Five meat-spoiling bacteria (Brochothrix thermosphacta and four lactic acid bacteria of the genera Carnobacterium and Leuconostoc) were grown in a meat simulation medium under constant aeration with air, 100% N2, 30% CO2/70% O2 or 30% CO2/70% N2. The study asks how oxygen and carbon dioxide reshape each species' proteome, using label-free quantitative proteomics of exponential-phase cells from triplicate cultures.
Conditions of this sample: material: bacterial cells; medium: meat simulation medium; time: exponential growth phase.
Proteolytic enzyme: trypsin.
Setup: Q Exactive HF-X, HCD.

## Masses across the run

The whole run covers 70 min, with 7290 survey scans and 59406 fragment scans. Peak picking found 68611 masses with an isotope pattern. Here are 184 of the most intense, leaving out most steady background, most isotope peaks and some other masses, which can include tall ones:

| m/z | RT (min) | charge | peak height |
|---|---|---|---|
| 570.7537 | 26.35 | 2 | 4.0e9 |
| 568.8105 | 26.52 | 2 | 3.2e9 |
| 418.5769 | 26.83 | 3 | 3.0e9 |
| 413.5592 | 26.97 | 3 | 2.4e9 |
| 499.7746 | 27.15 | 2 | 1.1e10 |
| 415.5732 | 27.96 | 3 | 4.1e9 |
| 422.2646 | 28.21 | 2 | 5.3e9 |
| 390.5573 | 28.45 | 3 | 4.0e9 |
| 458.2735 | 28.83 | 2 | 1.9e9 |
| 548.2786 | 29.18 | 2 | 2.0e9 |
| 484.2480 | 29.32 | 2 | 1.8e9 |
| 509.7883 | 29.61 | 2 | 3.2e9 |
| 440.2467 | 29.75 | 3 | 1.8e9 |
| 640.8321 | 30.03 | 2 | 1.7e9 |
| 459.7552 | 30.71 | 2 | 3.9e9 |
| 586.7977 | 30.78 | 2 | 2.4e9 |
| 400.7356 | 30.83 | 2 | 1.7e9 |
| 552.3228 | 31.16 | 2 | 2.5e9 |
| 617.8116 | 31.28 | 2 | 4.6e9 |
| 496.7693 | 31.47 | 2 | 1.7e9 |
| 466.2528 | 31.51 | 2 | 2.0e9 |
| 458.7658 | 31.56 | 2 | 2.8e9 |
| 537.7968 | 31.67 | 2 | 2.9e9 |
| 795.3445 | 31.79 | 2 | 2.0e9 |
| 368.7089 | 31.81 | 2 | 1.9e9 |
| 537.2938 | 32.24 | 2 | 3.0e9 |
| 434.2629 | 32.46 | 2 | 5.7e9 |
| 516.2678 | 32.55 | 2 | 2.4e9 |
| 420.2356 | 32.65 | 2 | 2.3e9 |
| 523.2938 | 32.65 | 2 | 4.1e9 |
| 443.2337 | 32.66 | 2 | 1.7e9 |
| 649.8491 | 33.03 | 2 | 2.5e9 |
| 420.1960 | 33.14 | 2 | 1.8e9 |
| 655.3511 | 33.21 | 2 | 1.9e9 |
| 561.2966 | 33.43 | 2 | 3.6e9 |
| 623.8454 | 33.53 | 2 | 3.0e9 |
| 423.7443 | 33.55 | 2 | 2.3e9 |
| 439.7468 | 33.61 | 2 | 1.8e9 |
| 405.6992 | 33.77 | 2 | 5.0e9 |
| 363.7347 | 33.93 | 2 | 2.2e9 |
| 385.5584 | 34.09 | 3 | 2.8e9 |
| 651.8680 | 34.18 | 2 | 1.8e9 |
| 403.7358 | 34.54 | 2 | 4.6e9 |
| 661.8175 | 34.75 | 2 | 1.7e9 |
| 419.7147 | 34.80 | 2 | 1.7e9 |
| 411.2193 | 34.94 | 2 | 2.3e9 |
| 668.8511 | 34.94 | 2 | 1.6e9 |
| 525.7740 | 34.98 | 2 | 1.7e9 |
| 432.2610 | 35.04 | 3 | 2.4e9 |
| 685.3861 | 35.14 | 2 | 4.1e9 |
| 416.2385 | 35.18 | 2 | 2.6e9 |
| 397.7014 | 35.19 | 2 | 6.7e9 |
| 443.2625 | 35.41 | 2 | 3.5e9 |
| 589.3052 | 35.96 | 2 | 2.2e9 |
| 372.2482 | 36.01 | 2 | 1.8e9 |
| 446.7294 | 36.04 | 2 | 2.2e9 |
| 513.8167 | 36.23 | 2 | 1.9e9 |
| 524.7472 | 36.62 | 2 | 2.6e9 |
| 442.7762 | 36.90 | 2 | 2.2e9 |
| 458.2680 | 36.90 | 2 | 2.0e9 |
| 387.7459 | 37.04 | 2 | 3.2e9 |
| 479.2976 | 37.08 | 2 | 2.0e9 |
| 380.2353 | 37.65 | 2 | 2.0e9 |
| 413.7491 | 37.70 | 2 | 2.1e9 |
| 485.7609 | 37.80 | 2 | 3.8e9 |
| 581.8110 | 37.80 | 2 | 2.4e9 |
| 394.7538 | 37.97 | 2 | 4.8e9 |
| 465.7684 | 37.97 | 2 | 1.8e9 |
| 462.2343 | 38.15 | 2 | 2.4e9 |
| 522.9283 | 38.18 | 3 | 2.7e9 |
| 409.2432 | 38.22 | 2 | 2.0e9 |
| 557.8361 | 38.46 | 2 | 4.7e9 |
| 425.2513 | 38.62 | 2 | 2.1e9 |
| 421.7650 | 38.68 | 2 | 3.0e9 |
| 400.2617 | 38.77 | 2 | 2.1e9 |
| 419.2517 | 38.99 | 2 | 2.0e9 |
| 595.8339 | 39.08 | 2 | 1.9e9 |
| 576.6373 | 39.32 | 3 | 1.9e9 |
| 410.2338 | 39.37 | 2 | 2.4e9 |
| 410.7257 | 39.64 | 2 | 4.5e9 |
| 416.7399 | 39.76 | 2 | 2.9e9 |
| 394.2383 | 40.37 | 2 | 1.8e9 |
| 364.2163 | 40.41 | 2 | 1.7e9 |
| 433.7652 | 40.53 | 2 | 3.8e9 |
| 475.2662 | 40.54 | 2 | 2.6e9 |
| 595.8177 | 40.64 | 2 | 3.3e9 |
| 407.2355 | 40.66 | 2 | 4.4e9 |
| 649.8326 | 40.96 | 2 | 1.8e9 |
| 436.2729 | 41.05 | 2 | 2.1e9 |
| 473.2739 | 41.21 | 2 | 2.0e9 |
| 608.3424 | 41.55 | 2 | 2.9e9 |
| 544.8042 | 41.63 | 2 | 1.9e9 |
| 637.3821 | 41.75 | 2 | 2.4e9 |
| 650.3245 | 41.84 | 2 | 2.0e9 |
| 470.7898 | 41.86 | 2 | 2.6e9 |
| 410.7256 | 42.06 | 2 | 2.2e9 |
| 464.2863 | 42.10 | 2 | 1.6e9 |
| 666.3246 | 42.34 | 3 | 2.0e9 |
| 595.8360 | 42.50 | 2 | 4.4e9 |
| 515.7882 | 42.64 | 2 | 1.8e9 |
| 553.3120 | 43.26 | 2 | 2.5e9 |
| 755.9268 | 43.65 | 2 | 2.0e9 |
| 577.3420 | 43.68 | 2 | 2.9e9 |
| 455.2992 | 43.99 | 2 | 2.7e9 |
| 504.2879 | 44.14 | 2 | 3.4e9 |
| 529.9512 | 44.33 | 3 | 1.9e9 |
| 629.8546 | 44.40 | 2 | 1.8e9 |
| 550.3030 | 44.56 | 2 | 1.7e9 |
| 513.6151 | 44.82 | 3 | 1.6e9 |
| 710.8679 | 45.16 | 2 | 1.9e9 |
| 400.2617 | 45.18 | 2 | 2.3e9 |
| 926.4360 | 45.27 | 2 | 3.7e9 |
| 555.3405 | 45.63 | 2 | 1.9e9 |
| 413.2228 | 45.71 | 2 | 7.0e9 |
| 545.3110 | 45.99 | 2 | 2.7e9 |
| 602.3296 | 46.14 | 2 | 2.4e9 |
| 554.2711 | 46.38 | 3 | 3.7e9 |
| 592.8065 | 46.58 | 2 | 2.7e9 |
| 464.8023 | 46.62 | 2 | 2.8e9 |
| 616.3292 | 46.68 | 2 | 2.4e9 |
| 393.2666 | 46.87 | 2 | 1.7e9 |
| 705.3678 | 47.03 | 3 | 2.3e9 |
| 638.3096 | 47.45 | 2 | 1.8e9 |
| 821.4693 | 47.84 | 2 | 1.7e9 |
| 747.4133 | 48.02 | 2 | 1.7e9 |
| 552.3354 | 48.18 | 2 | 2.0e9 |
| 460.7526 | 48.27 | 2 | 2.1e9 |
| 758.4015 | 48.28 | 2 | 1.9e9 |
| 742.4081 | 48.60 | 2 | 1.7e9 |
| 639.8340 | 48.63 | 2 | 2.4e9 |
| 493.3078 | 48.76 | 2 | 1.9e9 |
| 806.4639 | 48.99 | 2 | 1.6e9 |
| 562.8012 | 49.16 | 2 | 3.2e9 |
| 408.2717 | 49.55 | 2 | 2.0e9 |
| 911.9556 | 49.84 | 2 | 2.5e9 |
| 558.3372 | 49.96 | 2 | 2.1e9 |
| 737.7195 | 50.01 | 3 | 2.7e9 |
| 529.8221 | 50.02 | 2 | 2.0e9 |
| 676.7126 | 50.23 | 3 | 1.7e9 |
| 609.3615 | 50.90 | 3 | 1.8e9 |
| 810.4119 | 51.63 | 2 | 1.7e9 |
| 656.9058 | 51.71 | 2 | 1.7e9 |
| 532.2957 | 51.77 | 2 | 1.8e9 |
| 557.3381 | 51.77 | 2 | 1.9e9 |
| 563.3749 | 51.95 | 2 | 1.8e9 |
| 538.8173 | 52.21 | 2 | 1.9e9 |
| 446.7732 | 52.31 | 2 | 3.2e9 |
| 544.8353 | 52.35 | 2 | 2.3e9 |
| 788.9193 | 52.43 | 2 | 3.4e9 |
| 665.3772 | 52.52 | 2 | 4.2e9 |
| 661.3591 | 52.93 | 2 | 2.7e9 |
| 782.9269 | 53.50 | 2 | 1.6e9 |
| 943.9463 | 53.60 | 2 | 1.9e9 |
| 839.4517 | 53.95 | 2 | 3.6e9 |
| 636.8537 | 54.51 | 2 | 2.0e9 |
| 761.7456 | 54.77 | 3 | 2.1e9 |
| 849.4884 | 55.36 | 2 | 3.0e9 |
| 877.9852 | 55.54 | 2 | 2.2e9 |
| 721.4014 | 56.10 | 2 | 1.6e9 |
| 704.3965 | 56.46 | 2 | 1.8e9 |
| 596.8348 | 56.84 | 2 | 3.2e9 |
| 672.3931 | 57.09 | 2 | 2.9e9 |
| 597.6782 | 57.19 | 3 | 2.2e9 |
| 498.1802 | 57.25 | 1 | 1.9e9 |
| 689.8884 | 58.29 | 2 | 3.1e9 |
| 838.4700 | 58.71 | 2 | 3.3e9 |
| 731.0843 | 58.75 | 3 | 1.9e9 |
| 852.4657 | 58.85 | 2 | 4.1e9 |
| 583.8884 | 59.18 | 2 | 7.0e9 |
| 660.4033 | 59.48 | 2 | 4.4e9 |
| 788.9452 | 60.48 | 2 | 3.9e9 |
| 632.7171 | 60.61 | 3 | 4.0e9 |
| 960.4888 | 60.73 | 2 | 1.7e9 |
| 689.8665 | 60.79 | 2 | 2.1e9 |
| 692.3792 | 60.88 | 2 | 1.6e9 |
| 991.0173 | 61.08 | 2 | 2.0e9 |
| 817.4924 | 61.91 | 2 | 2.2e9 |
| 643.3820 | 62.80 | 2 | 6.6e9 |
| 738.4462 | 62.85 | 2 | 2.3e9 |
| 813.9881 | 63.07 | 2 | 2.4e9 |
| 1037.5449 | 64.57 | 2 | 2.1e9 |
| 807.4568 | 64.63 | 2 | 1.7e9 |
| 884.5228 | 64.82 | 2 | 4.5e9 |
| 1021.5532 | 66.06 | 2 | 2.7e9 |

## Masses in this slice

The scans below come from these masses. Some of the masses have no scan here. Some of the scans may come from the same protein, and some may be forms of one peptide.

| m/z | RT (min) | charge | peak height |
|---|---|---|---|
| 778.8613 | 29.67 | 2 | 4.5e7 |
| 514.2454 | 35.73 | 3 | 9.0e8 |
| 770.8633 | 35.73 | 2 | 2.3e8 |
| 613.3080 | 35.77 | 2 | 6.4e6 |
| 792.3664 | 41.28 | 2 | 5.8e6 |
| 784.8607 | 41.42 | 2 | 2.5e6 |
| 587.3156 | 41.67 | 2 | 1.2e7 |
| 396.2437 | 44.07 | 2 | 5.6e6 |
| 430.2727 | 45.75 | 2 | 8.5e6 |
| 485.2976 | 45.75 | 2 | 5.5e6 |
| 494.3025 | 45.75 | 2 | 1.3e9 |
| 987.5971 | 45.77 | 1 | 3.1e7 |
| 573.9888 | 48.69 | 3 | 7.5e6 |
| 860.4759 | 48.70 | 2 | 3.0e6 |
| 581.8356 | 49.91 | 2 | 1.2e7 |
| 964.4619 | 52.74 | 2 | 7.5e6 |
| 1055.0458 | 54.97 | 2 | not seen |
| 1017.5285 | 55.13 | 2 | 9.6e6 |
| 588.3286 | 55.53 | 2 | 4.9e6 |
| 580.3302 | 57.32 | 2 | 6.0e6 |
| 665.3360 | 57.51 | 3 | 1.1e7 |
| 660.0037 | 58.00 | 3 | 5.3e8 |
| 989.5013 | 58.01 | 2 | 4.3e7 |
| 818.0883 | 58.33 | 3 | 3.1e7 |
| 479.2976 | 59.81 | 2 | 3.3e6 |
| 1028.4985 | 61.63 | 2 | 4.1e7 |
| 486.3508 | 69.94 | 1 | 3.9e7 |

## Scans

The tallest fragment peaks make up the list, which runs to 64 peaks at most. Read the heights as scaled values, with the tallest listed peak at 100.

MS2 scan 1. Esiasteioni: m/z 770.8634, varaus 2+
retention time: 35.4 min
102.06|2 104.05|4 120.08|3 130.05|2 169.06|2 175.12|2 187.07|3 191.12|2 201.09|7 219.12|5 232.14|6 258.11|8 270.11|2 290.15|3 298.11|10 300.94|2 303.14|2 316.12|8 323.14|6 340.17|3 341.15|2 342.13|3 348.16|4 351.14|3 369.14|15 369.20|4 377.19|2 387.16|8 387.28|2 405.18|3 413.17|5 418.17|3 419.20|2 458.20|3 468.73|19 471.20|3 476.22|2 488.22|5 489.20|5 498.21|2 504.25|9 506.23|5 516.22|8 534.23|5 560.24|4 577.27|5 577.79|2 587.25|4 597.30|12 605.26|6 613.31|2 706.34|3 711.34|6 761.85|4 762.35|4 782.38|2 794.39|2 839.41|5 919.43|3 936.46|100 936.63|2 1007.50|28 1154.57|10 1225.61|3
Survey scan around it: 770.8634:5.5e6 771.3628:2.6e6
Fragment assignments: {"y1": 175.12, "y2": 232.14, "y3": 369.20, "y5": 597.30, "y6": 711.34, "y7": 782.38, "y8": 839.41, "y9": 936.46, "y9++": 468.73, "y10": 1007.50, "y10++": 504.25, "y11": 1154.57, "y11++": 577.79, "y12": 1225.61, "y12++": 613.31, "y14++": 706.34, "b2": 187.07, "b3": 316.12, "b4": 387.16, "b5": 534.23, "b6": 605.26, "y9-NH3": 919.43, "b2-H2O": 169.06, "b3-H2O": 298.11, "b4-H2O": 369.14, "b5-H2O": 516.22, "b6-H2O": 587.25, "a1": 102.06, "a5": 506.23, "a6": 577.27, "precursor-H2O++": 761.85, "precursor-NH3++": 762.35, "internal AF-CO": 191.12, "internal EA": 201.09, "internal AF": 219.12, "internal GEA": 258.11, "internal AFA": 290.15, "internal PGAN": 340.17, "internal EAF": 348.16, "internal GEAF": 405.18, "internal EAFA": 419.20, "imm F": 120.08}
Sequence: EGEAFAPGANPMHGR (99%)

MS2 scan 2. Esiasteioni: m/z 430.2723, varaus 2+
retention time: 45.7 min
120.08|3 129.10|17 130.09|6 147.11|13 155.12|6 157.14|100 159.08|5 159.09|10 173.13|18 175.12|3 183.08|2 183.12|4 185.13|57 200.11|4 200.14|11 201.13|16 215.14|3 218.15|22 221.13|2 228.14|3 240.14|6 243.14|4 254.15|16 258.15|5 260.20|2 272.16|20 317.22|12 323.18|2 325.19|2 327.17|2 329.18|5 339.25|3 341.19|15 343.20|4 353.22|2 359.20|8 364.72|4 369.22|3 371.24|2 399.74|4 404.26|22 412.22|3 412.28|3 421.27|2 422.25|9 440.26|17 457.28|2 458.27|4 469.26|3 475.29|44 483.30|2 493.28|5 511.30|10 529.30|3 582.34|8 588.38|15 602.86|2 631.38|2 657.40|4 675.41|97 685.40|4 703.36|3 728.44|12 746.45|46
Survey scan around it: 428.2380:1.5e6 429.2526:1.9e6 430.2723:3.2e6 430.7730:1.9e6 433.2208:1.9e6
Fragment assignments: {"y1": 147.11, "y2": 218.15, "y3": 317.22, "y4": 404.26, "y5": 475.29, "y6": 588.38, "y7": 675.41, "y8": 746.45, "b2": 185.13, "b3": 272.16, "y1-H2O": 129.10, "y1-NH3": 130.09, "y2-H2O": 200.14, "y2-NH3": 201.13, "y5-H2O": 457.28, "y5-NH3": 458.27, "y7-H2O": 657.40, "y8-H2O": 728.44, "y8-H2O++": 364.72, "b3-H2O": 254.15, "a2": 157.14, "precursor-H2O++": 421.27, "internal AS": 159.08, "internal ASV-H2O": 240.14, "internal ASV": 258.15, "internal ASVA": 329.18, "internal ASLA": 343.20, "internal SLAS": 359.20, "internal LASV": 371.24}
Sequence: LASLASVAK (99%)

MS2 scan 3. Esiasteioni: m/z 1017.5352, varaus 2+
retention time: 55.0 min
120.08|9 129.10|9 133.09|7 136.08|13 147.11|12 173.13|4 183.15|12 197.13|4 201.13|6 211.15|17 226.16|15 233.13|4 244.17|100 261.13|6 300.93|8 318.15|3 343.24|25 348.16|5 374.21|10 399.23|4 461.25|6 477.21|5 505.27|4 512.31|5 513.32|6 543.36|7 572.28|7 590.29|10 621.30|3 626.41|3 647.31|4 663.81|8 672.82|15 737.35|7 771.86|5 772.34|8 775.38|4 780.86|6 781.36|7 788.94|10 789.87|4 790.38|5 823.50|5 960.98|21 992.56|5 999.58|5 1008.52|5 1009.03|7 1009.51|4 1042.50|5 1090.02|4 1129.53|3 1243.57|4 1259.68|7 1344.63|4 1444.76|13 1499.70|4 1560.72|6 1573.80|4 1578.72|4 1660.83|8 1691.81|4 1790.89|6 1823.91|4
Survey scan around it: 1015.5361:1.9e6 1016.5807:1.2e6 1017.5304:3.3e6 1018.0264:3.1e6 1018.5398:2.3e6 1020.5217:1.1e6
Fragment assignments: {"y1": 147.11, "y2": 244.17, "y3": 343.24, "y5": 543.36, "y9": 992.56, "y12": 1259.68, "y14": 1444.76, "y15": 1573.80, "y16": 1660.83, "y17": 1823.91, "y18++": 960.98, "b2": 211.15, "b3": 374.21, "b4": 461.25, "b5": 590.29, "b6": 647.31, "b7": 775.38, "b10": 1042.50, "b11": 1129.53, "b12": 1243.57, "b13": 1344.63, "b15": 1578.72, "b16": 1691.81, "b17": 1790.89, "y1-H2O": 129.10, "y2-H2O": 226.16, "b5-H2O": 572.28, "b15-H2O": 1560.72, "a2": 183.15, "precursor-H2O++": 1008.52, "internal IS-CO": 173.13, "internal VP": 197.13, "internal IS": 201.13, "internal PY-CO": 233.13, "internal PY": 261.13, "internal PYS": 348.16, "internal PYSE": 477.21, "imm F": 120.08, "imm Y": 136.08, "precursor-H2O++ iso1": 1009.03}
Sequence: LPYSEGQD(-18.01)GISNTFSIVPK (85%)

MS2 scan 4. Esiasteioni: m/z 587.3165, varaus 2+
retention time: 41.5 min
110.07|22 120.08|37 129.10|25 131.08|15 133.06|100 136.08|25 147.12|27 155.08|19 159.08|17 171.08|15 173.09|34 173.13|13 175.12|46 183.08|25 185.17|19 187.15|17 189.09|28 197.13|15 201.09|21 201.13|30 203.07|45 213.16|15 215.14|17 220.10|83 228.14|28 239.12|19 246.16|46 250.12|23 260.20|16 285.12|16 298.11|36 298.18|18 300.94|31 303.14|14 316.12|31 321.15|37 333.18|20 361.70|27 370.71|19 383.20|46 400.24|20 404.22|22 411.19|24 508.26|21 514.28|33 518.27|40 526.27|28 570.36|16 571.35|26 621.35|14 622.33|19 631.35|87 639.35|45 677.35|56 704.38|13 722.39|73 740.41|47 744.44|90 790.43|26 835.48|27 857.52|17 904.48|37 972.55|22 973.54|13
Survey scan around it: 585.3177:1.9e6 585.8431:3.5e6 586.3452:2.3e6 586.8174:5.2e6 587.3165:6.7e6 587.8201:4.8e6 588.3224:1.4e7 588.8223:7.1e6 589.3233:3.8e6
Fragment assignments: {"y1": 133.06, "y2": 220.10, "y3": 321.15, "b2": 239.12, "b5": 526.27, "b6": 639.35, "b7": 740.41, "b7++": 370.71, "y2-NH3": 203.07, "y3-H2O": 303.14, "b5-H2O": 508.26, "b6-H2O": 621.35, "b7-H2O": 722.39, "b7-H2O++": 361.70, "b8-H2O": 835.48, "imm H": 110.07}
Sequence: HTTSVLTITSN (99%)

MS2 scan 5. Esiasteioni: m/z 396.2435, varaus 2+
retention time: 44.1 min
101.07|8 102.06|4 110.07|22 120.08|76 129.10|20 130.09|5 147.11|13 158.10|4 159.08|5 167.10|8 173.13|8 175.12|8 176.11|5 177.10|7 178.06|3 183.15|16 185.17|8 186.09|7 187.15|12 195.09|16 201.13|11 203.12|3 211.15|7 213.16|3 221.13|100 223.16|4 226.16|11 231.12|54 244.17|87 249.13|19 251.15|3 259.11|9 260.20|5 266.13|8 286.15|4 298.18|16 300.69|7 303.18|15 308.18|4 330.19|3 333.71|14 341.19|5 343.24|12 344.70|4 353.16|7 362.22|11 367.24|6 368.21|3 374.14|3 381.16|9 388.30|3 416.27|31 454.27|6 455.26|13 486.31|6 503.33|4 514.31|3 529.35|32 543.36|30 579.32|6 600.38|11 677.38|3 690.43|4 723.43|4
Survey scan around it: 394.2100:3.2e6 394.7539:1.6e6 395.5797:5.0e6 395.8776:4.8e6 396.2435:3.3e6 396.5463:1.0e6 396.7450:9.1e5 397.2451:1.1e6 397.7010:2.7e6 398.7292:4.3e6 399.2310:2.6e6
Against scan 3, the neutral mass is about 1242.58 Da lighter. The peaks in common include that scan's y1, y2, y3 and y5.
Fragment assignments: {"y1": 147.11, "y2": 244.17, "y3": 343.24, "y5": 543.36, "y6": 690.43, "b2": 249.13, "y1-H2O": 129.10, "y1-NH3": 130.09, "y2-H2O": 226.16, "b2-H2O": 231.12, "a2": 221.13, "internal SI-CO": 173.13, "internal IV-CO": 185.17, "internal SI": 201.13, "internal IV": 213.16, "imm F": 120.08}
Sequence: TFSIVPK (98%)

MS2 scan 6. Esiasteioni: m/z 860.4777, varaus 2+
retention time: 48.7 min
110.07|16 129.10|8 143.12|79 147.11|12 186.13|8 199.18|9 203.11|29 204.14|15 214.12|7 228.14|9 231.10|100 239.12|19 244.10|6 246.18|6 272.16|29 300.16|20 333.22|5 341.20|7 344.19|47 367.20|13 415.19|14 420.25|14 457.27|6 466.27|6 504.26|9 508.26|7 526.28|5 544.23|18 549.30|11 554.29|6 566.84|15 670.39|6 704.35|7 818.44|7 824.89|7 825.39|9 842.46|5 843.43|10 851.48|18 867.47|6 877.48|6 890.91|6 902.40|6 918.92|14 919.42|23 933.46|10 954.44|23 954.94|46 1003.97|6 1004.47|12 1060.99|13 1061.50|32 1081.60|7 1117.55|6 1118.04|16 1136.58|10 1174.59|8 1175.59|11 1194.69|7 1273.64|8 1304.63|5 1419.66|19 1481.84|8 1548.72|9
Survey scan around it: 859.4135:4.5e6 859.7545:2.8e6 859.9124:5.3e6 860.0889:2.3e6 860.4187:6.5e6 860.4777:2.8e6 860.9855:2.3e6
Fragment assignments: {"y1": 147.11, "y2": 204.14, "y3": 367.20, "y4": 466.27, "y8": 867.47, "y10": 1081.60, "y11": 1194.69, "y14": 1481.84, "b2": 239.12, "y1-H2O": 129.10, "y2-H2O": 186.13, "b5-H2O": 508.26, "precursor-H2O++": 851.48, "imm H": 110.07}
Sequence: HTTSVLTITSNVVYGK (90%)

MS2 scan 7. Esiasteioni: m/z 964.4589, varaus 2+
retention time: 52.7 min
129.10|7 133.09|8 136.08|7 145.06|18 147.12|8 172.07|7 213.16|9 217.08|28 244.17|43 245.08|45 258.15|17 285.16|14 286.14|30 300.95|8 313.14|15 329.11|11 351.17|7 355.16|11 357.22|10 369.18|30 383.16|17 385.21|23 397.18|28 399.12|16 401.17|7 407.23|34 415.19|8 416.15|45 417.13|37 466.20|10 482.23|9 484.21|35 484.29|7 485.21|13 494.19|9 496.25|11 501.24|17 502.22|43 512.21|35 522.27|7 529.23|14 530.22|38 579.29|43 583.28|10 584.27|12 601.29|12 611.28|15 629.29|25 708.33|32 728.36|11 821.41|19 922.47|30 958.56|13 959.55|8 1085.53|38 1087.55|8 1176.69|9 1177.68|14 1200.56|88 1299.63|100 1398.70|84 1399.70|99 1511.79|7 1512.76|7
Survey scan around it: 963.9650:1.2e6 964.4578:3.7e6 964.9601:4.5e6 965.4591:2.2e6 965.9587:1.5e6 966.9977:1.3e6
Fragment assignments: {"y1": 147.12, "y2": 244.17, "y3": 407.23, "y4": 522.27, "y5": 579.29, "y6": 708.33, "y7": 821.41, "y8": 922.47, "y9": 1085.53, "y10": 1200.56, "y11": 1299.63, "y12": 1398.70, "y13": 1511.79, "b2": 245.08, "b4": 417.13, "b5": 530.22, "b6": 629.29, "b7": 728.36, "y1-H2O": 129.10, "b4-H2O": 399.12, "b5-H2O": 512.21, "b6-H2O": 611.28, "a2": 217.08, "a5": 502.22, "a6": 601.29, "internal IV": 213.16, "internal N(+0.98)GI": 286.14, "internal N(+0.98)GIV": 385.21, "internal EN(+0.98)GI": 415.19, "imm Y": 136.08, "y12 iso1": 1399.70}
Sequence: DEN(+0.98)GIVVDYTIEGDYPK (95%)

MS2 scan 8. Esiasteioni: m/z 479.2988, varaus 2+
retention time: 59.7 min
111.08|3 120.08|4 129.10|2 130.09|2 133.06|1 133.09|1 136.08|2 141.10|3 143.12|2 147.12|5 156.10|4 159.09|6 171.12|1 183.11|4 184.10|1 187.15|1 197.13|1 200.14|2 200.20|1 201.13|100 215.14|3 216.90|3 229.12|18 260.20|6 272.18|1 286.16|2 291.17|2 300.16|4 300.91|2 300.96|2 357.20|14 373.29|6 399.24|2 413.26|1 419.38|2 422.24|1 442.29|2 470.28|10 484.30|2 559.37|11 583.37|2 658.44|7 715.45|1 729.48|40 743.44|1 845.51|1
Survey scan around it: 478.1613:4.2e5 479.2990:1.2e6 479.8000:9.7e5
Fragment assignments: {"y1": 147.12, "y2": 260.20, "y3": 373.29, "y4": 559.37, "y5": 658.44, "y6": 729.48, "b2": 229.12, "b3": 300.16, "y1-H2O": 129.10, "y1-NH3": 130.09, "a2": 201.13, "internal AV-CO": 143.12, "internal AV": 171.12, "internal VW": 286.16, "internal AVW": 357.20, "internal VWL": 399.24, "internal WLL": 413.26, "internal IAVW": 470.28, "imm W": 159.09}
Sequence: DIAVWLLK (99%)

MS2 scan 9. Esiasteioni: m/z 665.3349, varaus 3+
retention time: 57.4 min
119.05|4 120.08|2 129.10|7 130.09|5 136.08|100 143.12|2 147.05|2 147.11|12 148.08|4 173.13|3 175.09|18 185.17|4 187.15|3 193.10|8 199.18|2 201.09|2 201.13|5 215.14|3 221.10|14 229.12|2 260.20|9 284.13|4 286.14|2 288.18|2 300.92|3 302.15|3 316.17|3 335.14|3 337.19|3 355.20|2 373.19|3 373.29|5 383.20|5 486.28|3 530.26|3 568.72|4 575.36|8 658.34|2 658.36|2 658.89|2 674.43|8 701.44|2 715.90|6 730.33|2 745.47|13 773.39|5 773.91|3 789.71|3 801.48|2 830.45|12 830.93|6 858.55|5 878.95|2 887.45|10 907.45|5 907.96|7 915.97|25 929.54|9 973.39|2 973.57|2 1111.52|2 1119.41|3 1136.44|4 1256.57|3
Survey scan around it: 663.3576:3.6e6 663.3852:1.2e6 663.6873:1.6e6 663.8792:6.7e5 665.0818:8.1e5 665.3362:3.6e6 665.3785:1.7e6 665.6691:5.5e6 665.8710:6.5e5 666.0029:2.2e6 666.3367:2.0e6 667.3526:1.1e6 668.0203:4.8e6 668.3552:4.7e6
Against scan 8, the neutral mass is about 1036.40 Da heavier. Recurring here: scan 8's y1, y2 and y3.
Fragment assignments: {"y1": 147.11, "y2": 260.20, "y3": 373.29, "y3++": 187.15, "y4": 575.36, "y5": 674.43, "y6": 745.47, "y7": 858.55, "y12++": 715.90, "y15++": 887.45, "y16++": 915.97, "b2": 221.10, "b3": 335.14, "b10": 1136.44, "b10++": 568.72, "y1-H2O": 129.10, "y1-NH3": 130.09, "y15-NH3++": 878.95, "y16-NH3++": 907.45, "b10-NH3": 1119.41, "a2": 193.10, "internal DI-CO": 201.13, "internal DI": 229.12, "internal W(+15.99)L-CO": 288.18, "internal W(+15.99)L": 316.17, "internal AVW(+15.99)": 373.19, "internal IAVW(+15.99)": 486.28, "imm Y": 136.08, "y16-NH3++ iso1": 907.96}
Sequence: YGNNDDRADDIAVW(+15.99)LLK (90%)

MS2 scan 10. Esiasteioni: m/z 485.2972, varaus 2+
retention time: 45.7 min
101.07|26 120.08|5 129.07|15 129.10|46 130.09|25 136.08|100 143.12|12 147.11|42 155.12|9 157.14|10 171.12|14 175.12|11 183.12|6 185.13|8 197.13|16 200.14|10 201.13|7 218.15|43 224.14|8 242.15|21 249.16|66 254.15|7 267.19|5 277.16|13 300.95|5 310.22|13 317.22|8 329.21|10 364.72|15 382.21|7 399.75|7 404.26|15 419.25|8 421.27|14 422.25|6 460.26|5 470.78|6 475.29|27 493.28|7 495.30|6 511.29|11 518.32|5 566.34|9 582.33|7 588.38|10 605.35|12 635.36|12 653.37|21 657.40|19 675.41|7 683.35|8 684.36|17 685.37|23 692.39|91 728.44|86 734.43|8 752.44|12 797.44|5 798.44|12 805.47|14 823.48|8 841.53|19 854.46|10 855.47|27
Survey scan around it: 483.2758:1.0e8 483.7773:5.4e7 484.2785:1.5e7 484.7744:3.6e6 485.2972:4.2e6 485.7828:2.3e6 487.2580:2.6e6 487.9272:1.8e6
Relative to scan 2, the neutral mass is about 110.05 Da heavier. The two peak together, so the shorter may have broken off the longer in the ion source. The peaks in common include that scan's y1, y2, y3, y4, y5 and y6. Shifted by that mass: scan 2's b3 to 382.21 (b5 here).
Fragment assignments: {"y1": 147.11, "y2": 218.15, "y3": 317.22, "y4": 404.26, "y5": 475.29, "y6": 588.38, "y7": 657.40, "y7++": 329.21, "y8": 728.44, "y8++": 364.72, "y9": 841.53, "y9++": 421.27, "b2": 129.07, "b3": 242.15, "b5": 382.21, "b6": 495.30, "b7": 566.34, "b8": 653.37, "b9": 752.44, "b10": 823.48, "y1-H2O": 129.10, "y1-NH3": 130.09, "y2-H2O": 200.14, "y2-NH3": 201.13, "b3-H2O": 224.14, "b8-H2O": 635.36, "b9-H2O": 734.43, "b10-H2O": 805.47, "a2": 101.07, "internal VA-CO": 143.12, "internal S(-18.01)L-CO": 155.12, "internal AL-CO": 157.14, "internal VA": 171.12, "internal S(-18.01)L": 183.12, "internal AL": 185.13, "internal LAS(-18.01)": 254.15}
Sequence: GALAS(-18.01)LASVAK (90%)

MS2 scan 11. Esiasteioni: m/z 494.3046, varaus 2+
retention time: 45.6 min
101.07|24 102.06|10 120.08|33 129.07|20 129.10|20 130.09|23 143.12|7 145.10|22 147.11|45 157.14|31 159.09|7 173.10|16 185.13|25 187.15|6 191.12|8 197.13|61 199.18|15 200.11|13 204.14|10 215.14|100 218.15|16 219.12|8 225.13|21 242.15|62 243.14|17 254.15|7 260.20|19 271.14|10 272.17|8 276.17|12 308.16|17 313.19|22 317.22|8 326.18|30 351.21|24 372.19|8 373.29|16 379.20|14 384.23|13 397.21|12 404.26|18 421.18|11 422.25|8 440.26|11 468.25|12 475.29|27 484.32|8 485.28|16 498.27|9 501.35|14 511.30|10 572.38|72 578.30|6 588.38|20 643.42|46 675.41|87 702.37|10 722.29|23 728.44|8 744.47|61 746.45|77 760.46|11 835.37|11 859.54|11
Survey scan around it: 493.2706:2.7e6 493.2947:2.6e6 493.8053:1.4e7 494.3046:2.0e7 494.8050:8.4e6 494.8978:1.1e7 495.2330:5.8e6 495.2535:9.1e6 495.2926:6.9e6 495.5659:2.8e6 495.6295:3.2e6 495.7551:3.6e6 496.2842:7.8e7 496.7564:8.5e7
Relative to scan 10, the neutral mass is about 18.01 Da heavier. Shared peaks include scan 10's b2, b3, y1, y2, y3, y4, y5 and y6. Shifted by that mass: that scan's y7 to 675.41, y8 to 746.45, y9 to 859.54.
Fragment assignments: {"y1": 147.11, "y2": 218.15, "y3": 317.22, "y4": 404.26, "y5": 475.29, "y6": 588.38, "y7": 675.41, "y8": 746.45, "y9": 859.54, "b2": 129.07, "b3": 242.15, "b4": 313.19, "y1-H2O": 129.10, "y1-NH3": 130.09, "y8-H2O": 728.44, "a2": 101.07, "internal LAS-H2O": 254.15, "internal LAS": 272.17}
Sequence: GALASLASVAK (99%)

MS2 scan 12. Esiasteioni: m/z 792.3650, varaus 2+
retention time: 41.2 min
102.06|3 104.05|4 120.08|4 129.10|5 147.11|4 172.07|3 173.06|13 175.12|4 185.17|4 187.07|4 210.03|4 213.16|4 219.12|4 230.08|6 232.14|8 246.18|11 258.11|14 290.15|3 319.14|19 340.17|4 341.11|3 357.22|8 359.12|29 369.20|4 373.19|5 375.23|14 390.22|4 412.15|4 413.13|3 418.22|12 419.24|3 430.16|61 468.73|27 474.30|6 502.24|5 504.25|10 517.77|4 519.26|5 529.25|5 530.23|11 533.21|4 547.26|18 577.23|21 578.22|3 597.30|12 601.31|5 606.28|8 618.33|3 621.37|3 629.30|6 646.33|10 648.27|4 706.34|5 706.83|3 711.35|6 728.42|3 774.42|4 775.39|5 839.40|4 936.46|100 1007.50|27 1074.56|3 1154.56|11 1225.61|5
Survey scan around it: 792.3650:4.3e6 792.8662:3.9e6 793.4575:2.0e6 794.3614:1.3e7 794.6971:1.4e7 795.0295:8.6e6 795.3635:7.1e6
Relative to scan 1, the neutral mass is about 43.00 Da heavier. Recurring here: that scan's y8, y9, y9++, y10, y10++, y11, y12 and y14++. Moved by the same mass: that scan's b2 to 230.08, b3 to 359.12, b4 to 430.16, b5 to 577.23, b6 to 648.27.
Fragment assignments: {"y1": 175.12, "y2": 232.14, "y3": 369.20, "y5": 597.30, "y6": 711.35, "y8": 839.40, "y9": 936.46, "y9++": 468.73, "y10": 1007.50, "y10++": 504.25, "y11": 1154.56, "y12": 1225.61, "y14++": 706.34, "b1": 173.06, "b2": 230.08, "b3": 359.12, "b4": 430.16, "b5": 577.23, "b6": 648.27, "b3-H2O": 341.11, "b4-H2O": 412.15, "internal GE": 187.07, "internal AF": 219.12, "internal GEA": 258.11, "internal AFA": 290.15, "internal PGAN": 340.17, "internal FAPG": 373.19, "imm E": 102.06, "imm F": 120.08}
Sequence: (+43.01)-EGEAFAPGANPMHGR (90%)

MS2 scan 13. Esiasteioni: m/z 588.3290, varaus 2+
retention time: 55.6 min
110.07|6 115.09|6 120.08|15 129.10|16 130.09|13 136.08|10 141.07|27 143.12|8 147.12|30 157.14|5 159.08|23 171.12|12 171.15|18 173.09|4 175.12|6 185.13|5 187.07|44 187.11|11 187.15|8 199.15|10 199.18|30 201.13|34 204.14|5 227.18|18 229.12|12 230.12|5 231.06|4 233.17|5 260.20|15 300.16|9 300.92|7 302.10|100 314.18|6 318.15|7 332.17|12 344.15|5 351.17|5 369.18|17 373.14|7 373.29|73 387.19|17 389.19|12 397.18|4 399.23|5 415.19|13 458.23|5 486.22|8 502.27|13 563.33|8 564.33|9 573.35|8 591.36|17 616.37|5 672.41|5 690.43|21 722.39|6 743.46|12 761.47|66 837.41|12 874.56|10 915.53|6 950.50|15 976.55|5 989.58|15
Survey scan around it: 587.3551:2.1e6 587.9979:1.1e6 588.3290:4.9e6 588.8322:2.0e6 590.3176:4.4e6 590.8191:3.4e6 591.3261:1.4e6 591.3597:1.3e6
Compared with scan 8, the neutral mass is about 218.06 Da heavier. Recurring here: scan 8's y1, y2 and y3.
Fragment assignments: {"y1": 147.12, "y2": 260.20, "y3": 373.29, "y4": 591.36, "y5": 690.43, "y6": 761.47, "y7": 874.56, "y8": 989.58, "b2": 187.07, "b3": 302.10, "b4": 415.19, "b5": 486.22, "y1-H2O": 129.10, "y1-NH3": 130.09, "y4-H2O": 573.35, "b4-H2O": 397.18, "a2": 159.08, "a4": 387.19, "a5": 458.23, "internal AV-CO": 143.12, "internal IA-CO": 157.14, "internal AV": 171.12, "internal IA": 185.13, "internal LL-CO": 199.18, "internal DI-CO": 201.13, "internal LL": 227.18, "internal DI": 229.12, "internal DD": 231.06, "internal DIA": 300.16, "internal VW(+31.99)": 318.15, "internal W(+31.99)L": 332.17, "internal DDI": 344.15, "internal AVW(+31.99)": 389.19, "internal DIAV": 399.23, "internal IAVW(+31.99)": 502.27}
Sequence: ADDIAVW(+31.99)LLK (90%)

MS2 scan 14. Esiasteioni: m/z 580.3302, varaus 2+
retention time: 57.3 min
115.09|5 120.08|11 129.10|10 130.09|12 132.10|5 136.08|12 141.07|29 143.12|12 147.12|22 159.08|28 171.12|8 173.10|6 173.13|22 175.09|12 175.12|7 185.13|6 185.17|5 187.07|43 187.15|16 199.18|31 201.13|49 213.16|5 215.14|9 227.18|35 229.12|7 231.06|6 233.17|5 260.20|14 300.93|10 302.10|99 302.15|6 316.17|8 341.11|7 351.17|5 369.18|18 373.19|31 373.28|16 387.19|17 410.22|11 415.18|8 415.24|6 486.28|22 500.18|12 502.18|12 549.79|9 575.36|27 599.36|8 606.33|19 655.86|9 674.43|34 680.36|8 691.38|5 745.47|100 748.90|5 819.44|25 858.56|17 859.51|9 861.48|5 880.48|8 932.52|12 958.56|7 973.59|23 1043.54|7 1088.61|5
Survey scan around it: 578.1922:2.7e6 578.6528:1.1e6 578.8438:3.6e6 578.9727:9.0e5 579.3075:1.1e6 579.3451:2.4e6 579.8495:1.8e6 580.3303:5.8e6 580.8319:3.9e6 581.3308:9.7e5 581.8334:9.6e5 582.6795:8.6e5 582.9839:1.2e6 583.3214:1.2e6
Compared with scan 9, the neutral mass is about 834.34 Da lighter. Recurring here: scan 9's y1, y2, y3, y4, y5, y6 and y7. Shifted by that mass: scan 9's b10 to 302.10 (b3 here).
Fragment assignments: {"y1": 147.12, "y2": 260.20, "y3": 373.28, "y4": 575.36, "y5": 674.43, "y6": 745.47, "y7": 858.56, "y8": 973.59, "y9": 1088.61, "b2": 187.07, "b3": 302.10, "b4": 415.18, "y1-H2O": 129.10, "y1-NH3": 130.09, "a2": 159.08, "a4": 387.19, "internal AV-CO": 143.12, "internal AV": 171.12, "internal IA": 185.13, "internal LL-CO": 199.18, "internal DI-CO": 201.13, "internal LL": 227.18, "internal DI": 229.12, "internal DD": 231.06, "internal VW(+15.99)": 302.15, "internal W(+15.99)L": 316.17, "internal AVW(+15.99)": 373.19}
Sequence: ADDIAVW(+15.99)LLK (90%)

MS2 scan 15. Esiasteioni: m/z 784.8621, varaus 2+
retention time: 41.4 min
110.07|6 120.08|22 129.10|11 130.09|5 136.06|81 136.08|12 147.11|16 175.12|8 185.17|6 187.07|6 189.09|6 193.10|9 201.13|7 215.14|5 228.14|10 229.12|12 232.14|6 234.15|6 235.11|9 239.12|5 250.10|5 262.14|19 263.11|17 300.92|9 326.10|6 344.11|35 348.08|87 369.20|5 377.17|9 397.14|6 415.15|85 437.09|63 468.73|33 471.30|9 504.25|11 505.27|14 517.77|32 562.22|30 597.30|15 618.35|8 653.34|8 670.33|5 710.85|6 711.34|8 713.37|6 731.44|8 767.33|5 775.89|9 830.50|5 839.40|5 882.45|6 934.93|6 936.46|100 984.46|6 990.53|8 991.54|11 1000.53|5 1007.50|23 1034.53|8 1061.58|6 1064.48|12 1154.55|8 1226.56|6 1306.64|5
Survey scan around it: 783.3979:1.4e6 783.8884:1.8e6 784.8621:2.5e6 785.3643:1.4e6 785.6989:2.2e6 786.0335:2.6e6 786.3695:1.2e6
Against scan 1, this peptide measures about 28.00 Da heavier. Shared peaks include scan 1's y3, y5, y6, y8, y9, y9++, y10 and y10++. Shifted by that mass: scan 1's b3 to 344.11, b4 to 415.15, b5 to 562.22.
Fragment assignments: {"y1": 175.12, "y2": 232.14, "y3": 369.20, "y5": 597.30, "y6": 711.34, "y8": 839.40, "y9": 936.46, "y9++": 468.73, "y10": 1007.50, "y10++": 504.25, "b3": 344.11, "b4": 415.15, "b5": 562.22, "b3-H2O": 326.10, "b4-H2O": 397.14, "a2": 187.07, "imm H": 110.07, "imm F": 120.08}
Sequence: (+27.99)-EGEAFAPGANPMHGR (85%)

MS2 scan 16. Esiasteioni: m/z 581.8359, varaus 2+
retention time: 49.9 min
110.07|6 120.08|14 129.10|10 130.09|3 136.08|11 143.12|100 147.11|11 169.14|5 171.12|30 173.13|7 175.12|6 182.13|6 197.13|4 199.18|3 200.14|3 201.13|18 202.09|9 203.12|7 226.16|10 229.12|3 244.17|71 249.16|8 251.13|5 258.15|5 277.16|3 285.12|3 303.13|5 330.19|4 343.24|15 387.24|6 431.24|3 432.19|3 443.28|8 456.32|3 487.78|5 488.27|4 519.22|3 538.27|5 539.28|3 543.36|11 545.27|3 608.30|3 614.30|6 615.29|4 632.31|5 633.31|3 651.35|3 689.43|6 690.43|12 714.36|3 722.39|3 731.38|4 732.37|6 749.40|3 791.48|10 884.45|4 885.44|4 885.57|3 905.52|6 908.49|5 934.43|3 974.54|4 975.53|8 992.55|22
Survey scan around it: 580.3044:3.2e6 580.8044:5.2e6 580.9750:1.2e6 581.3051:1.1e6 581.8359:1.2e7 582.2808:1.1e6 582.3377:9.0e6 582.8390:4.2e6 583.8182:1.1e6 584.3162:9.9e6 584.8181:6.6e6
Against scan 5, the neutral mass is about 371.18 Da heavier. Recurring here: that scan's y1, y2, y3, y5 and y6.
Fragment assignments: {"y1": 147.11, "y2": 244.17, "y3": 343.24, "y4": 456.32, "y5": 543.36, "y6": 690.43, "y7": 791.48, "y8": 905.52, "y9": 992.55, "b2": 171.12, "b3": 258.15, "y1-H2O": 129.10, "y1-NH3": 130.09, "y2-H2O": 226.16, "y7-H2O++": 387.24, "y9-H2O": 974.54, "y9-NH3": 975.53, "y9-H2O++": 487.78, "y9-NH3++": 488.27, "a2": 143.12, "internal VP-CO": 169.14, "internal IS-CO": 173.13, "internal VP": 197.13, "internal IS": 201.13, "internal SN": 202.09, "internal SNT-H2O": 285.12, "internal SNT": 303.13, "imm F": 120.08}
Sequence: GISNTFSIVPK (99%)

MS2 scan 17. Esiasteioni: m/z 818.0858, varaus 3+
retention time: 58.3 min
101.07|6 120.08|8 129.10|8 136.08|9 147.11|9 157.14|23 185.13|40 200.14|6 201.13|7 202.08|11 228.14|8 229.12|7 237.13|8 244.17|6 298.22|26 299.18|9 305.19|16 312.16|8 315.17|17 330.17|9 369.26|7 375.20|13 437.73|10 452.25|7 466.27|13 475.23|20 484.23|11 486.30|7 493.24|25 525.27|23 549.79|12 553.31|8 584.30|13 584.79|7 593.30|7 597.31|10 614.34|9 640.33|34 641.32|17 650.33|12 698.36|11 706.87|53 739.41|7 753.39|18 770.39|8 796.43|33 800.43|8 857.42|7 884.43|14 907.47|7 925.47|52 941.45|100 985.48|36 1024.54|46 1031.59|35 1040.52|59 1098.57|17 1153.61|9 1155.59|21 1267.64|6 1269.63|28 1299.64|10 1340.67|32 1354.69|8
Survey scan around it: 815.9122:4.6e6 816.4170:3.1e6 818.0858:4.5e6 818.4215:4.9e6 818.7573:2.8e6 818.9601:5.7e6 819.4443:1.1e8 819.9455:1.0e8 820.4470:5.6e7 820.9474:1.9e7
Fragment assignments: {"y1": 147.11, "y3": 305.19, "y5": 525.27, "y7": 753.39, "y8": 884.43, "y9": 941.45, "y10": 1040.52, "y11": 1153.61, "y12": 1267.64, "y13": 1354.69, "b2": 185.13, "b7": 770.39, "b8": 857.42, "b9": 985.48, "b9++": 493.24, "b10": 1098.57, "b10++": 549.79, "b11++": 593.30, "b12": 1299.64, "b12++": 650.33, "b13++": 706.87, "y1-H2O": 129.10, "y2-H2O": 200.14, "y2-NH3": 201.13, "b11-H2O++": 584.30, "b11-NH3++": 584.79, "b12-H2O++": 641.32, "b13-NH3++": 698.36, "a2": 157.14, "internal NS": 202.08, "internal NL": 228.14, "internal LD": 229.12, "internal ISN": 315.17, "imm Q": 101.07, "imm Y": 136.08}
Sequence: ALGREENSQISNLVGMLDGYSAK (99%)

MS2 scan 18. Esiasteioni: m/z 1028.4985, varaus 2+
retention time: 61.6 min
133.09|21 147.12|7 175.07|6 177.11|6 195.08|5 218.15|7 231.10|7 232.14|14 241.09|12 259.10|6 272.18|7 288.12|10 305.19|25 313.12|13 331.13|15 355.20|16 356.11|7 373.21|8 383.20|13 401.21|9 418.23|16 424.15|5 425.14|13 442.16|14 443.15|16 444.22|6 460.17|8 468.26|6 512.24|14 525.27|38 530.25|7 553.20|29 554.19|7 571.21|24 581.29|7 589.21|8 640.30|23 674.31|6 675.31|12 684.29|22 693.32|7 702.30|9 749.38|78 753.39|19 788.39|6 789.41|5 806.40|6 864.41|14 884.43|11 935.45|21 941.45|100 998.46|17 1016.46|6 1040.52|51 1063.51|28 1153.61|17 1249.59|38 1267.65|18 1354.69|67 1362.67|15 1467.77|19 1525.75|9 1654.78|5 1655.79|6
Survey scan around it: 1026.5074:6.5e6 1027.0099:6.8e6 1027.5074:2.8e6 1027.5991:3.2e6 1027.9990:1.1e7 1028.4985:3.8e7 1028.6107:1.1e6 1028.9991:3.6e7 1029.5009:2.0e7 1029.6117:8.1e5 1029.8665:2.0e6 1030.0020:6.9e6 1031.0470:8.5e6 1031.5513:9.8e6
Compared with scan 17, this peptide measures about 396.25 Da lighter. The peaks in common include that scan's y5, y7, y8, y9, y10, y11, y12 and y13. Shifted by that mass: scan 17's b10 to 702.30 (b6 here).
Fragment assignments: {"y1": 147.12, "y2": 218.15, "y3": 305.19, "y4": 468.26, "y5": 525.27, "y6": 640.30, "y7": 753.39, "y8": 884.43, "y9": 941.45, "y10": 1040.52, "y11": 1153.61, "y12": 1267.65, "y13": 1354.69, "y14": 1467.77, "b2": 259.10, "b4": 460.17, "b5": 589.21, "b6": 702.30, "b9": 1016.46, "b2-H2O": 241.09, "b3-NH3": 356.11, "b4-H2O": 442.16, "b4-NH3": 443.15, "b5-H2O": 571.21, "b6-H2O": 684.29, "b9-H2O": 998.46, "a2": 231.10, "a6": 674.31, "internal ENS-H2O": 313.12, "internal ENS": 331.13, "internal NSQ(+0.98)I": 444.22}
Sequence: EENSQ(+0.98)ISNLVGMLDGYSAK (80%) / EEN(+0.98)SQISNLVGMLDGYSAK (20%)

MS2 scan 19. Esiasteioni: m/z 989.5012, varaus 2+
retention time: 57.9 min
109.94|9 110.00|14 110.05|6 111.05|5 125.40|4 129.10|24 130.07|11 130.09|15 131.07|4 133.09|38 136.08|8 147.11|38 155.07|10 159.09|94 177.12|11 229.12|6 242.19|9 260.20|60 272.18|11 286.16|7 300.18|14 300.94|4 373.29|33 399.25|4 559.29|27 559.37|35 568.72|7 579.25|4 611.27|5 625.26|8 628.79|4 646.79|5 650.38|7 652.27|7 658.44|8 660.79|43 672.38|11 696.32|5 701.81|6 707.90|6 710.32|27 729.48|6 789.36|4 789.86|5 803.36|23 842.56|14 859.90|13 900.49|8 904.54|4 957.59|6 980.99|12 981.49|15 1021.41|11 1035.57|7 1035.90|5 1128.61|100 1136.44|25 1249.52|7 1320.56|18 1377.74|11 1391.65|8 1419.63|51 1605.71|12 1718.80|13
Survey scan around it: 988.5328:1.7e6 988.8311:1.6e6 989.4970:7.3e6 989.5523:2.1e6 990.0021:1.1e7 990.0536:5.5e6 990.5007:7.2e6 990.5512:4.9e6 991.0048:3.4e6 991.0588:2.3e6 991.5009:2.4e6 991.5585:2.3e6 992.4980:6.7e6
Against scan 9, the neutral mass is about 16.00 Da lighter. Recurring here: scan 9's b10, b10++, y1, y2 and y3. Moved by the same mass, divided by the ion's charge: scan 9's y4 to 559.37, y5 to 658.44, y6 to 729.48, y7 to 842.56, y12++ to 707.90.
Fragment assignments: {"y1": 147.11, "y2": 260.20, "y3": 373.29, "y4": 559.37, "y5": 658.44, "y6": 729.48, "y7": 842.56, "y8": 957.59, "y11++": 650.38, "y12++": 707.90, "b9": 1021.41, "b10": 1136.44, "b10++": 568.72, "b11": 1249.52, "b11++": 625.26, "b12": 1320.56, "b12++": 660.79, "b13": 1419.63, "b13++": 710.32, "b14": 1605.71, "b14++": 803.36, "b15": 1718.80, "b15++": 859.90, "y1-H2O": 129.10, "y1-NH3": 130.09, "y2-H2O": 242.19, "b12-NH3++": 652.27, "b13-NH3++": 701.81, "a13": 1391.65, "precursor-NH3++": 980.99, "internal DI": 229.12, "internal WL-CO": 272.18, "internal VW": 286.16, "internal WL": 300.18, "internal VWL": 399.25, "imm Y": 136.08, "imm W": 159.09, "precursor-NH3++ iso1": 981.49}
Sequence: YGNNDDRADDIAVWLLK (99%)

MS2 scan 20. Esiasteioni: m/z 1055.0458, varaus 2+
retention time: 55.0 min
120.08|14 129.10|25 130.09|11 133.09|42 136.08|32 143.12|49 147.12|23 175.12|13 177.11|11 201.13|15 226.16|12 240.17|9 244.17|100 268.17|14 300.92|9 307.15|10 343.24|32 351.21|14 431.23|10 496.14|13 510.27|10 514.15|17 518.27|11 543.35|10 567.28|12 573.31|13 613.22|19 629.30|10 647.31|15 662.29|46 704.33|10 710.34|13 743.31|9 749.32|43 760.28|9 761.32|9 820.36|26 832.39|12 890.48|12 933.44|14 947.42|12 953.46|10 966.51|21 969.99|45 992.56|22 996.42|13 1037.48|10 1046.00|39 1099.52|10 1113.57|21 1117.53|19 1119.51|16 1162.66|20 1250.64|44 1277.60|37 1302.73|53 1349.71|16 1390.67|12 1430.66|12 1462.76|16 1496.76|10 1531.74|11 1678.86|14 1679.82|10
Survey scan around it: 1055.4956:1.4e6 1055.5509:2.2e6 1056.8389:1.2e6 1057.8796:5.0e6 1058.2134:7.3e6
Against scan 3, this peptide measures about 75.02 Da heavier. Recurring here: scan 3's y1, y2, y3, y5 and y9. Moved by the same mass: that scan's b10 to 1117.53.
Fragment assignments: {"y1": 147.12, "y2": 244.17, "y3": 343.24, "y5": 543.35, "y9": 992.56, "y11": 1162.66, "y14": 1462.76, "y16": 1678.86, "y18++": 969.99, "b2": 268.17, "b3": 431.23, "b4": 518.27, "b5": 647.31, "b6": 704.33, "b7": 832.39, "b8": 947.42, "b10": 1117.53, "y1-H2O": 129.10, "y1-NH3": 130.09, "y2-H2O": 226.16, "y11-NH3++": 573.31, "b5-H2O": 629.30, "b10-H2O": 1099.52, "a1": 143.12, "a2": 240.17, "internal IS": 201.13, "internal PYSEGQ": 662.29, "imm F": 120.08, "imm Y": 136.08}
Sequence: (+57.02)-LPYSEGQDGISNTFSIVPK (85%)

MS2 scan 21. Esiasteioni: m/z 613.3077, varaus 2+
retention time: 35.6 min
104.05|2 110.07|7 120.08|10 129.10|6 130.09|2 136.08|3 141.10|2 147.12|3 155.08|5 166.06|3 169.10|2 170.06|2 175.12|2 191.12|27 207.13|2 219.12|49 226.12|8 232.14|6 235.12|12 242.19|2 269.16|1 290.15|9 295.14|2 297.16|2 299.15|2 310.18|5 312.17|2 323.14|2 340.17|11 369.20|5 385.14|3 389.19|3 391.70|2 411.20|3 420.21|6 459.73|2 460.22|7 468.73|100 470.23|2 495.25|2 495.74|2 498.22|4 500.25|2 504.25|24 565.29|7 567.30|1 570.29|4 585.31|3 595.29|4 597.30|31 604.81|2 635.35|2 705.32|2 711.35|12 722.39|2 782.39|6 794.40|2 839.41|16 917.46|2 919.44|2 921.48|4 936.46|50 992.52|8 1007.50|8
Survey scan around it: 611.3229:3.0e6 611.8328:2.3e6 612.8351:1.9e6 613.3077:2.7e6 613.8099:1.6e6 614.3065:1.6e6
Compared with scan 1, this peptide measures about 315.11 Da lighter. Recurring here: that scan's y5, y6, y7, y8, y9, y9++, y10 and y10++. Shifted by that mass: scan 1's b5 to 219.12 (b2 here), b6 to 290.15 (b3 here).
Fragment assignments: {"y1": 175.12, "y2": 232.14, "y3": 369.20, "y4": 500.25, "y5": 597.30, "y6": 711.35, "y7": 782.39, "y7++": 391.70, "y8": 839.41, "y8++": 420.21, "y9": 936.46, "y9++": 468.73, "y10": 1007.50, "y10++": 504.25, "b2": 219.12, "b3": 290.15, "y9-NH3++": 460.22, "y10-NH3++": 495.74, "a2": 191.12, "internal AP-CO": 141.10, "internal PG": 155.08, "internal AP": 169.10, "internal APG": 226.12, "internal APGA": 297.16, "internal PGAN": 340.17, "imm H": 110.07, "imm F": 120.08}
Sequence: AFAPGANPMHGR (99%)

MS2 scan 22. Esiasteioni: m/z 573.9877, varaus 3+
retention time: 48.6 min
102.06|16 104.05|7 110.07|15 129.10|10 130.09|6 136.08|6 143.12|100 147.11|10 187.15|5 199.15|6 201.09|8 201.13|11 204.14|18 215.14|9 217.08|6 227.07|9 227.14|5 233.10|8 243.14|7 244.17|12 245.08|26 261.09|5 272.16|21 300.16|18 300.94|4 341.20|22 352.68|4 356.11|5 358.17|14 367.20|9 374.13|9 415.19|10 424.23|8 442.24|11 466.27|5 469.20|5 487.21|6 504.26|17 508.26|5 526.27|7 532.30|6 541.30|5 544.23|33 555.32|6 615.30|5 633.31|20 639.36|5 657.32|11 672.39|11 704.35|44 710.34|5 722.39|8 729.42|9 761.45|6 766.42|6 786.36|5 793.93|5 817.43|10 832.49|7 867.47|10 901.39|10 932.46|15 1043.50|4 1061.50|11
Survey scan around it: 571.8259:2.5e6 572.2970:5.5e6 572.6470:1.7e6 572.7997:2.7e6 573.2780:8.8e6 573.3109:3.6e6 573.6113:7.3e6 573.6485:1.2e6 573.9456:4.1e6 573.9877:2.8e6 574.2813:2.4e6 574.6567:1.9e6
The same neutral mass as scan 6, at another charge and at about the same time. Recurring here: scan 6's y1, y2, y3, y4 and y8.
Fragment assignments: {"y1": 147.11, "y2": 204.14, "y3": 367.20, "y4": 466.27, "y7": 766.42, "y8": 867.47, "y10++": 541.30, "b5": 526.27, "b6": 639.36, "y1-H2O": 129.10, "y1-NH3": 130.09, "y10-H2O++": 532.30, "b5-H2O": 508.26, "b7-H2O": 722.39, "imm H": 110.07, "imm Y": 136.08}
Sequence: HTTSVLTITSNVVYGK (90%)

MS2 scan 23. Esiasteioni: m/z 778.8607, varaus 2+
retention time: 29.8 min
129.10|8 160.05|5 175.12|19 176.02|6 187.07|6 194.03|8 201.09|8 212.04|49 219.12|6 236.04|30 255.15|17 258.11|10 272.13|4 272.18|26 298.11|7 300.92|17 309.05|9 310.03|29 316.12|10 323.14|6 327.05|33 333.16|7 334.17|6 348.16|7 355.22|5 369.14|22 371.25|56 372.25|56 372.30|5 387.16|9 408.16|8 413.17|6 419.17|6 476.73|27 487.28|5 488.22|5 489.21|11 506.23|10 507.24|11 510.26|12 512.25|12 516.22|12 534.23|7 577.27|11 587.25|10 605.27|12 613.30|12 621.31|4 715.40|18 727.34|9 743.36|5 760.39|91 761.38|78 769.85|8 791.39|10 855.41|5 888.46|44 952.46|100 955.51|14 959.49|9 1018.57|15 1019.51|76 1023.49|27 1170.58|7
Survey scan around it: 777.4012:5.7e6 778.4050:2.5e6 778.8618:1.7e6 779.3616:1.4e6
Relative to scan 1, the neutral mass is about 15.99 Da heavier. Shared peaks include scan 1's b2, b3, b4, b5, b6 and y1. Shifted by that mass, divided by the ion's charge: scan 1's y5 to 613.30, y6 to 727.34, y8 to 855.41, y9 to 952.46, y9++ to 476.73.
Fragment assignments: {"y1": 175.12, "y5": 613.30, "y6": 727.34, "y8": 855.41, "y9": 952.46, "y9++": 476.73, "y10": 1023.49, "y10++": 512.25, "y11": 1170.58, "b2": 187.07, "b3": 316.12, "b4": 387.16, "b5": 534.23, "b6": 605.27, "y9-CH4SO": 888.46, "y10-CH4SO": 959.49, "y11-NH3++": 577.27, "b3-H2O": 298.11, "b4-H2O": 369.14, "b5-H2O": 516.22, "b6-H2O": 587.25, "a5": 506.23, "precursor-H2O++": 769.85, "internal GEA": 258.11, "internal EAF": 348.16}
Sequence: EGEAFAPGANPM(+15.99)HGR (99%)

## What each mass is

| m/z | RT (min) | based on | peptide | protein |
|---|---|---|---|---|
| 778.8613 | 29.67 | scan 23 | EGEAFAPGANPM(+15.99)HGR | Formate acetyltransferase (A0A291KJ35) |
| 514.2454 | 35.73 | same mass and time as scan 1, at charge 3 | EGEAFAPGANPMHGR | Formate acetyltransferase (A0A291KJ35) |
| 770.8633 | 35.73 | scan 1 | EGEAFAPGANPMHGR | Formate acetyltransferase (A0A291KJ35) |
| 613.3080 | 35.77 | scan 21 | AFAPGANPMHGR | Formate acetyltransferase (A0A291KJ35) |
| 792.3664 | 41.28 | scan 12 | (+43.01)-EGEAFAPGANPMHGR | Formate acetyltransferase (A0A291KJ35) |
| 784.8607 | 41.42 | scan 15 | (+27.99)-EGEAFAPGANPMHGR | Formate acetyltransferase (A0A291KJ35) |
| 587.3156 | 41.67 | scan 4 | HTTSVLTITSN | Formate acetyltransferase (A0A291KJ35) |
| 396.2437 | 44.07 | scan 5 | TFSIVPK | Formate acetyltransferase (A0A291KJ35) |
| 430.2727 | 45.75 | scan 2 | LASLASVAK | Formate acetyltransferase (A0A291KJ35) |
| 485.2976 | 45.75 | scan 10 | GALAS(-18.01)LASVAK | Formate acetyltransferase (A0A291KJ35) |
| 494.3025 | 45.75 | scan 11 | GALASLASVAK | Formate acetyltransferase (A0A291KJ35) |
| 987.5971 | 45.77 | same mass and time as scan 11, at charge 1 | GALASLASVAK | Formate acetyltransferase (A0A291KJ35) |
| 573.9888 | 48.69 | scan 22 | HTTSVLTITSNVVYGK | Formate acetyltransferase (A0A291KJ35) |
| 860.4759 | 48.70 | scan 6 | HTTSVLTITSNVVYGK | Formate acetyltransferase (A0A291KJ35) |
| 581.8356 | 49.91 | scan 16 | GISNTFSIVPK | Formate acetyltransferase (A0A291KJ35) |
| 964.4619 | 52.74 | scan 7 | DEN(+0.98)GIVVDYTIEGDYPK | Formate acetyltransferase (A0A291KJ35) |
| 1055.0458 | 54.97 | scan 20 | (+57.02)-LPYSEGQDGISNTFSIVPK | Formate acetyltransferase (A0A291KJ35) |
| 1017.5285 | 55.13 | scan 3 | LPYSEGQD(-18.01)GISNTFSIVPK | Formate acetyltransferase (A0A291KJ35) |
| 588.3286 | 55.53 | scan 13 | ADDIAVW(+31.99)LLK | Formate acetyltransferase (A0A291KJ35) |
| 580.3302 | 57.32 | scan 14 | ADDIAVW(+15.99)LLK | Formate acetyltransferase (A0A291KJ35) |
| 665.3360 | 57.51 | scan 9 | YGNNDDRADDIAVW(+15.99)LLK | Formate acetyltransferase (A0A291KJ35) |
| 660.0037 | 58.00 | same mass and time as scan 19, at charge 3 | YGNNDDRADDIAVWLLK | Formate acetyltransferase (A0A291KJ35) |
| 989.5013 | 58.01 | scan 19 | YGNNDDRADDIAVWLLK | Formate acetyltransferase (A0A291KJ35) |
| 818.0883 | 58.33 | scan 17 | ALGREENSQISNLVGMLDGYSAK | Formate acetyltransferase (A0A291KJ35) |
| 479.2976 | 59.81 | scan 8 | DIAVWLLK | Formate acetyltransferase (A0A291KJ35) |
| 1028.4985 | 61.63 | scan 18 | EENSQ(+0.98)ISNLVGMLDGYSAK (site uncertain) | Formate acetyltransferase (A0A291KJ35) |
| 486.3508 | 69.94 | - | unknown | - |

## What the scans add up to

- Scans 1, 2, 3, 4, 5, 6, 7, 8, 9, 10, 11, 12, 13, 14, 15, 16, 17, 18, 19, 20, 21, 22 and 23: 15 peptides of Formate acetyltransferase (CNY62_04630, A0A291KJ35). These scans cover residues 545-578, 595-610, 621-635 and 639-691 of its 750 residues.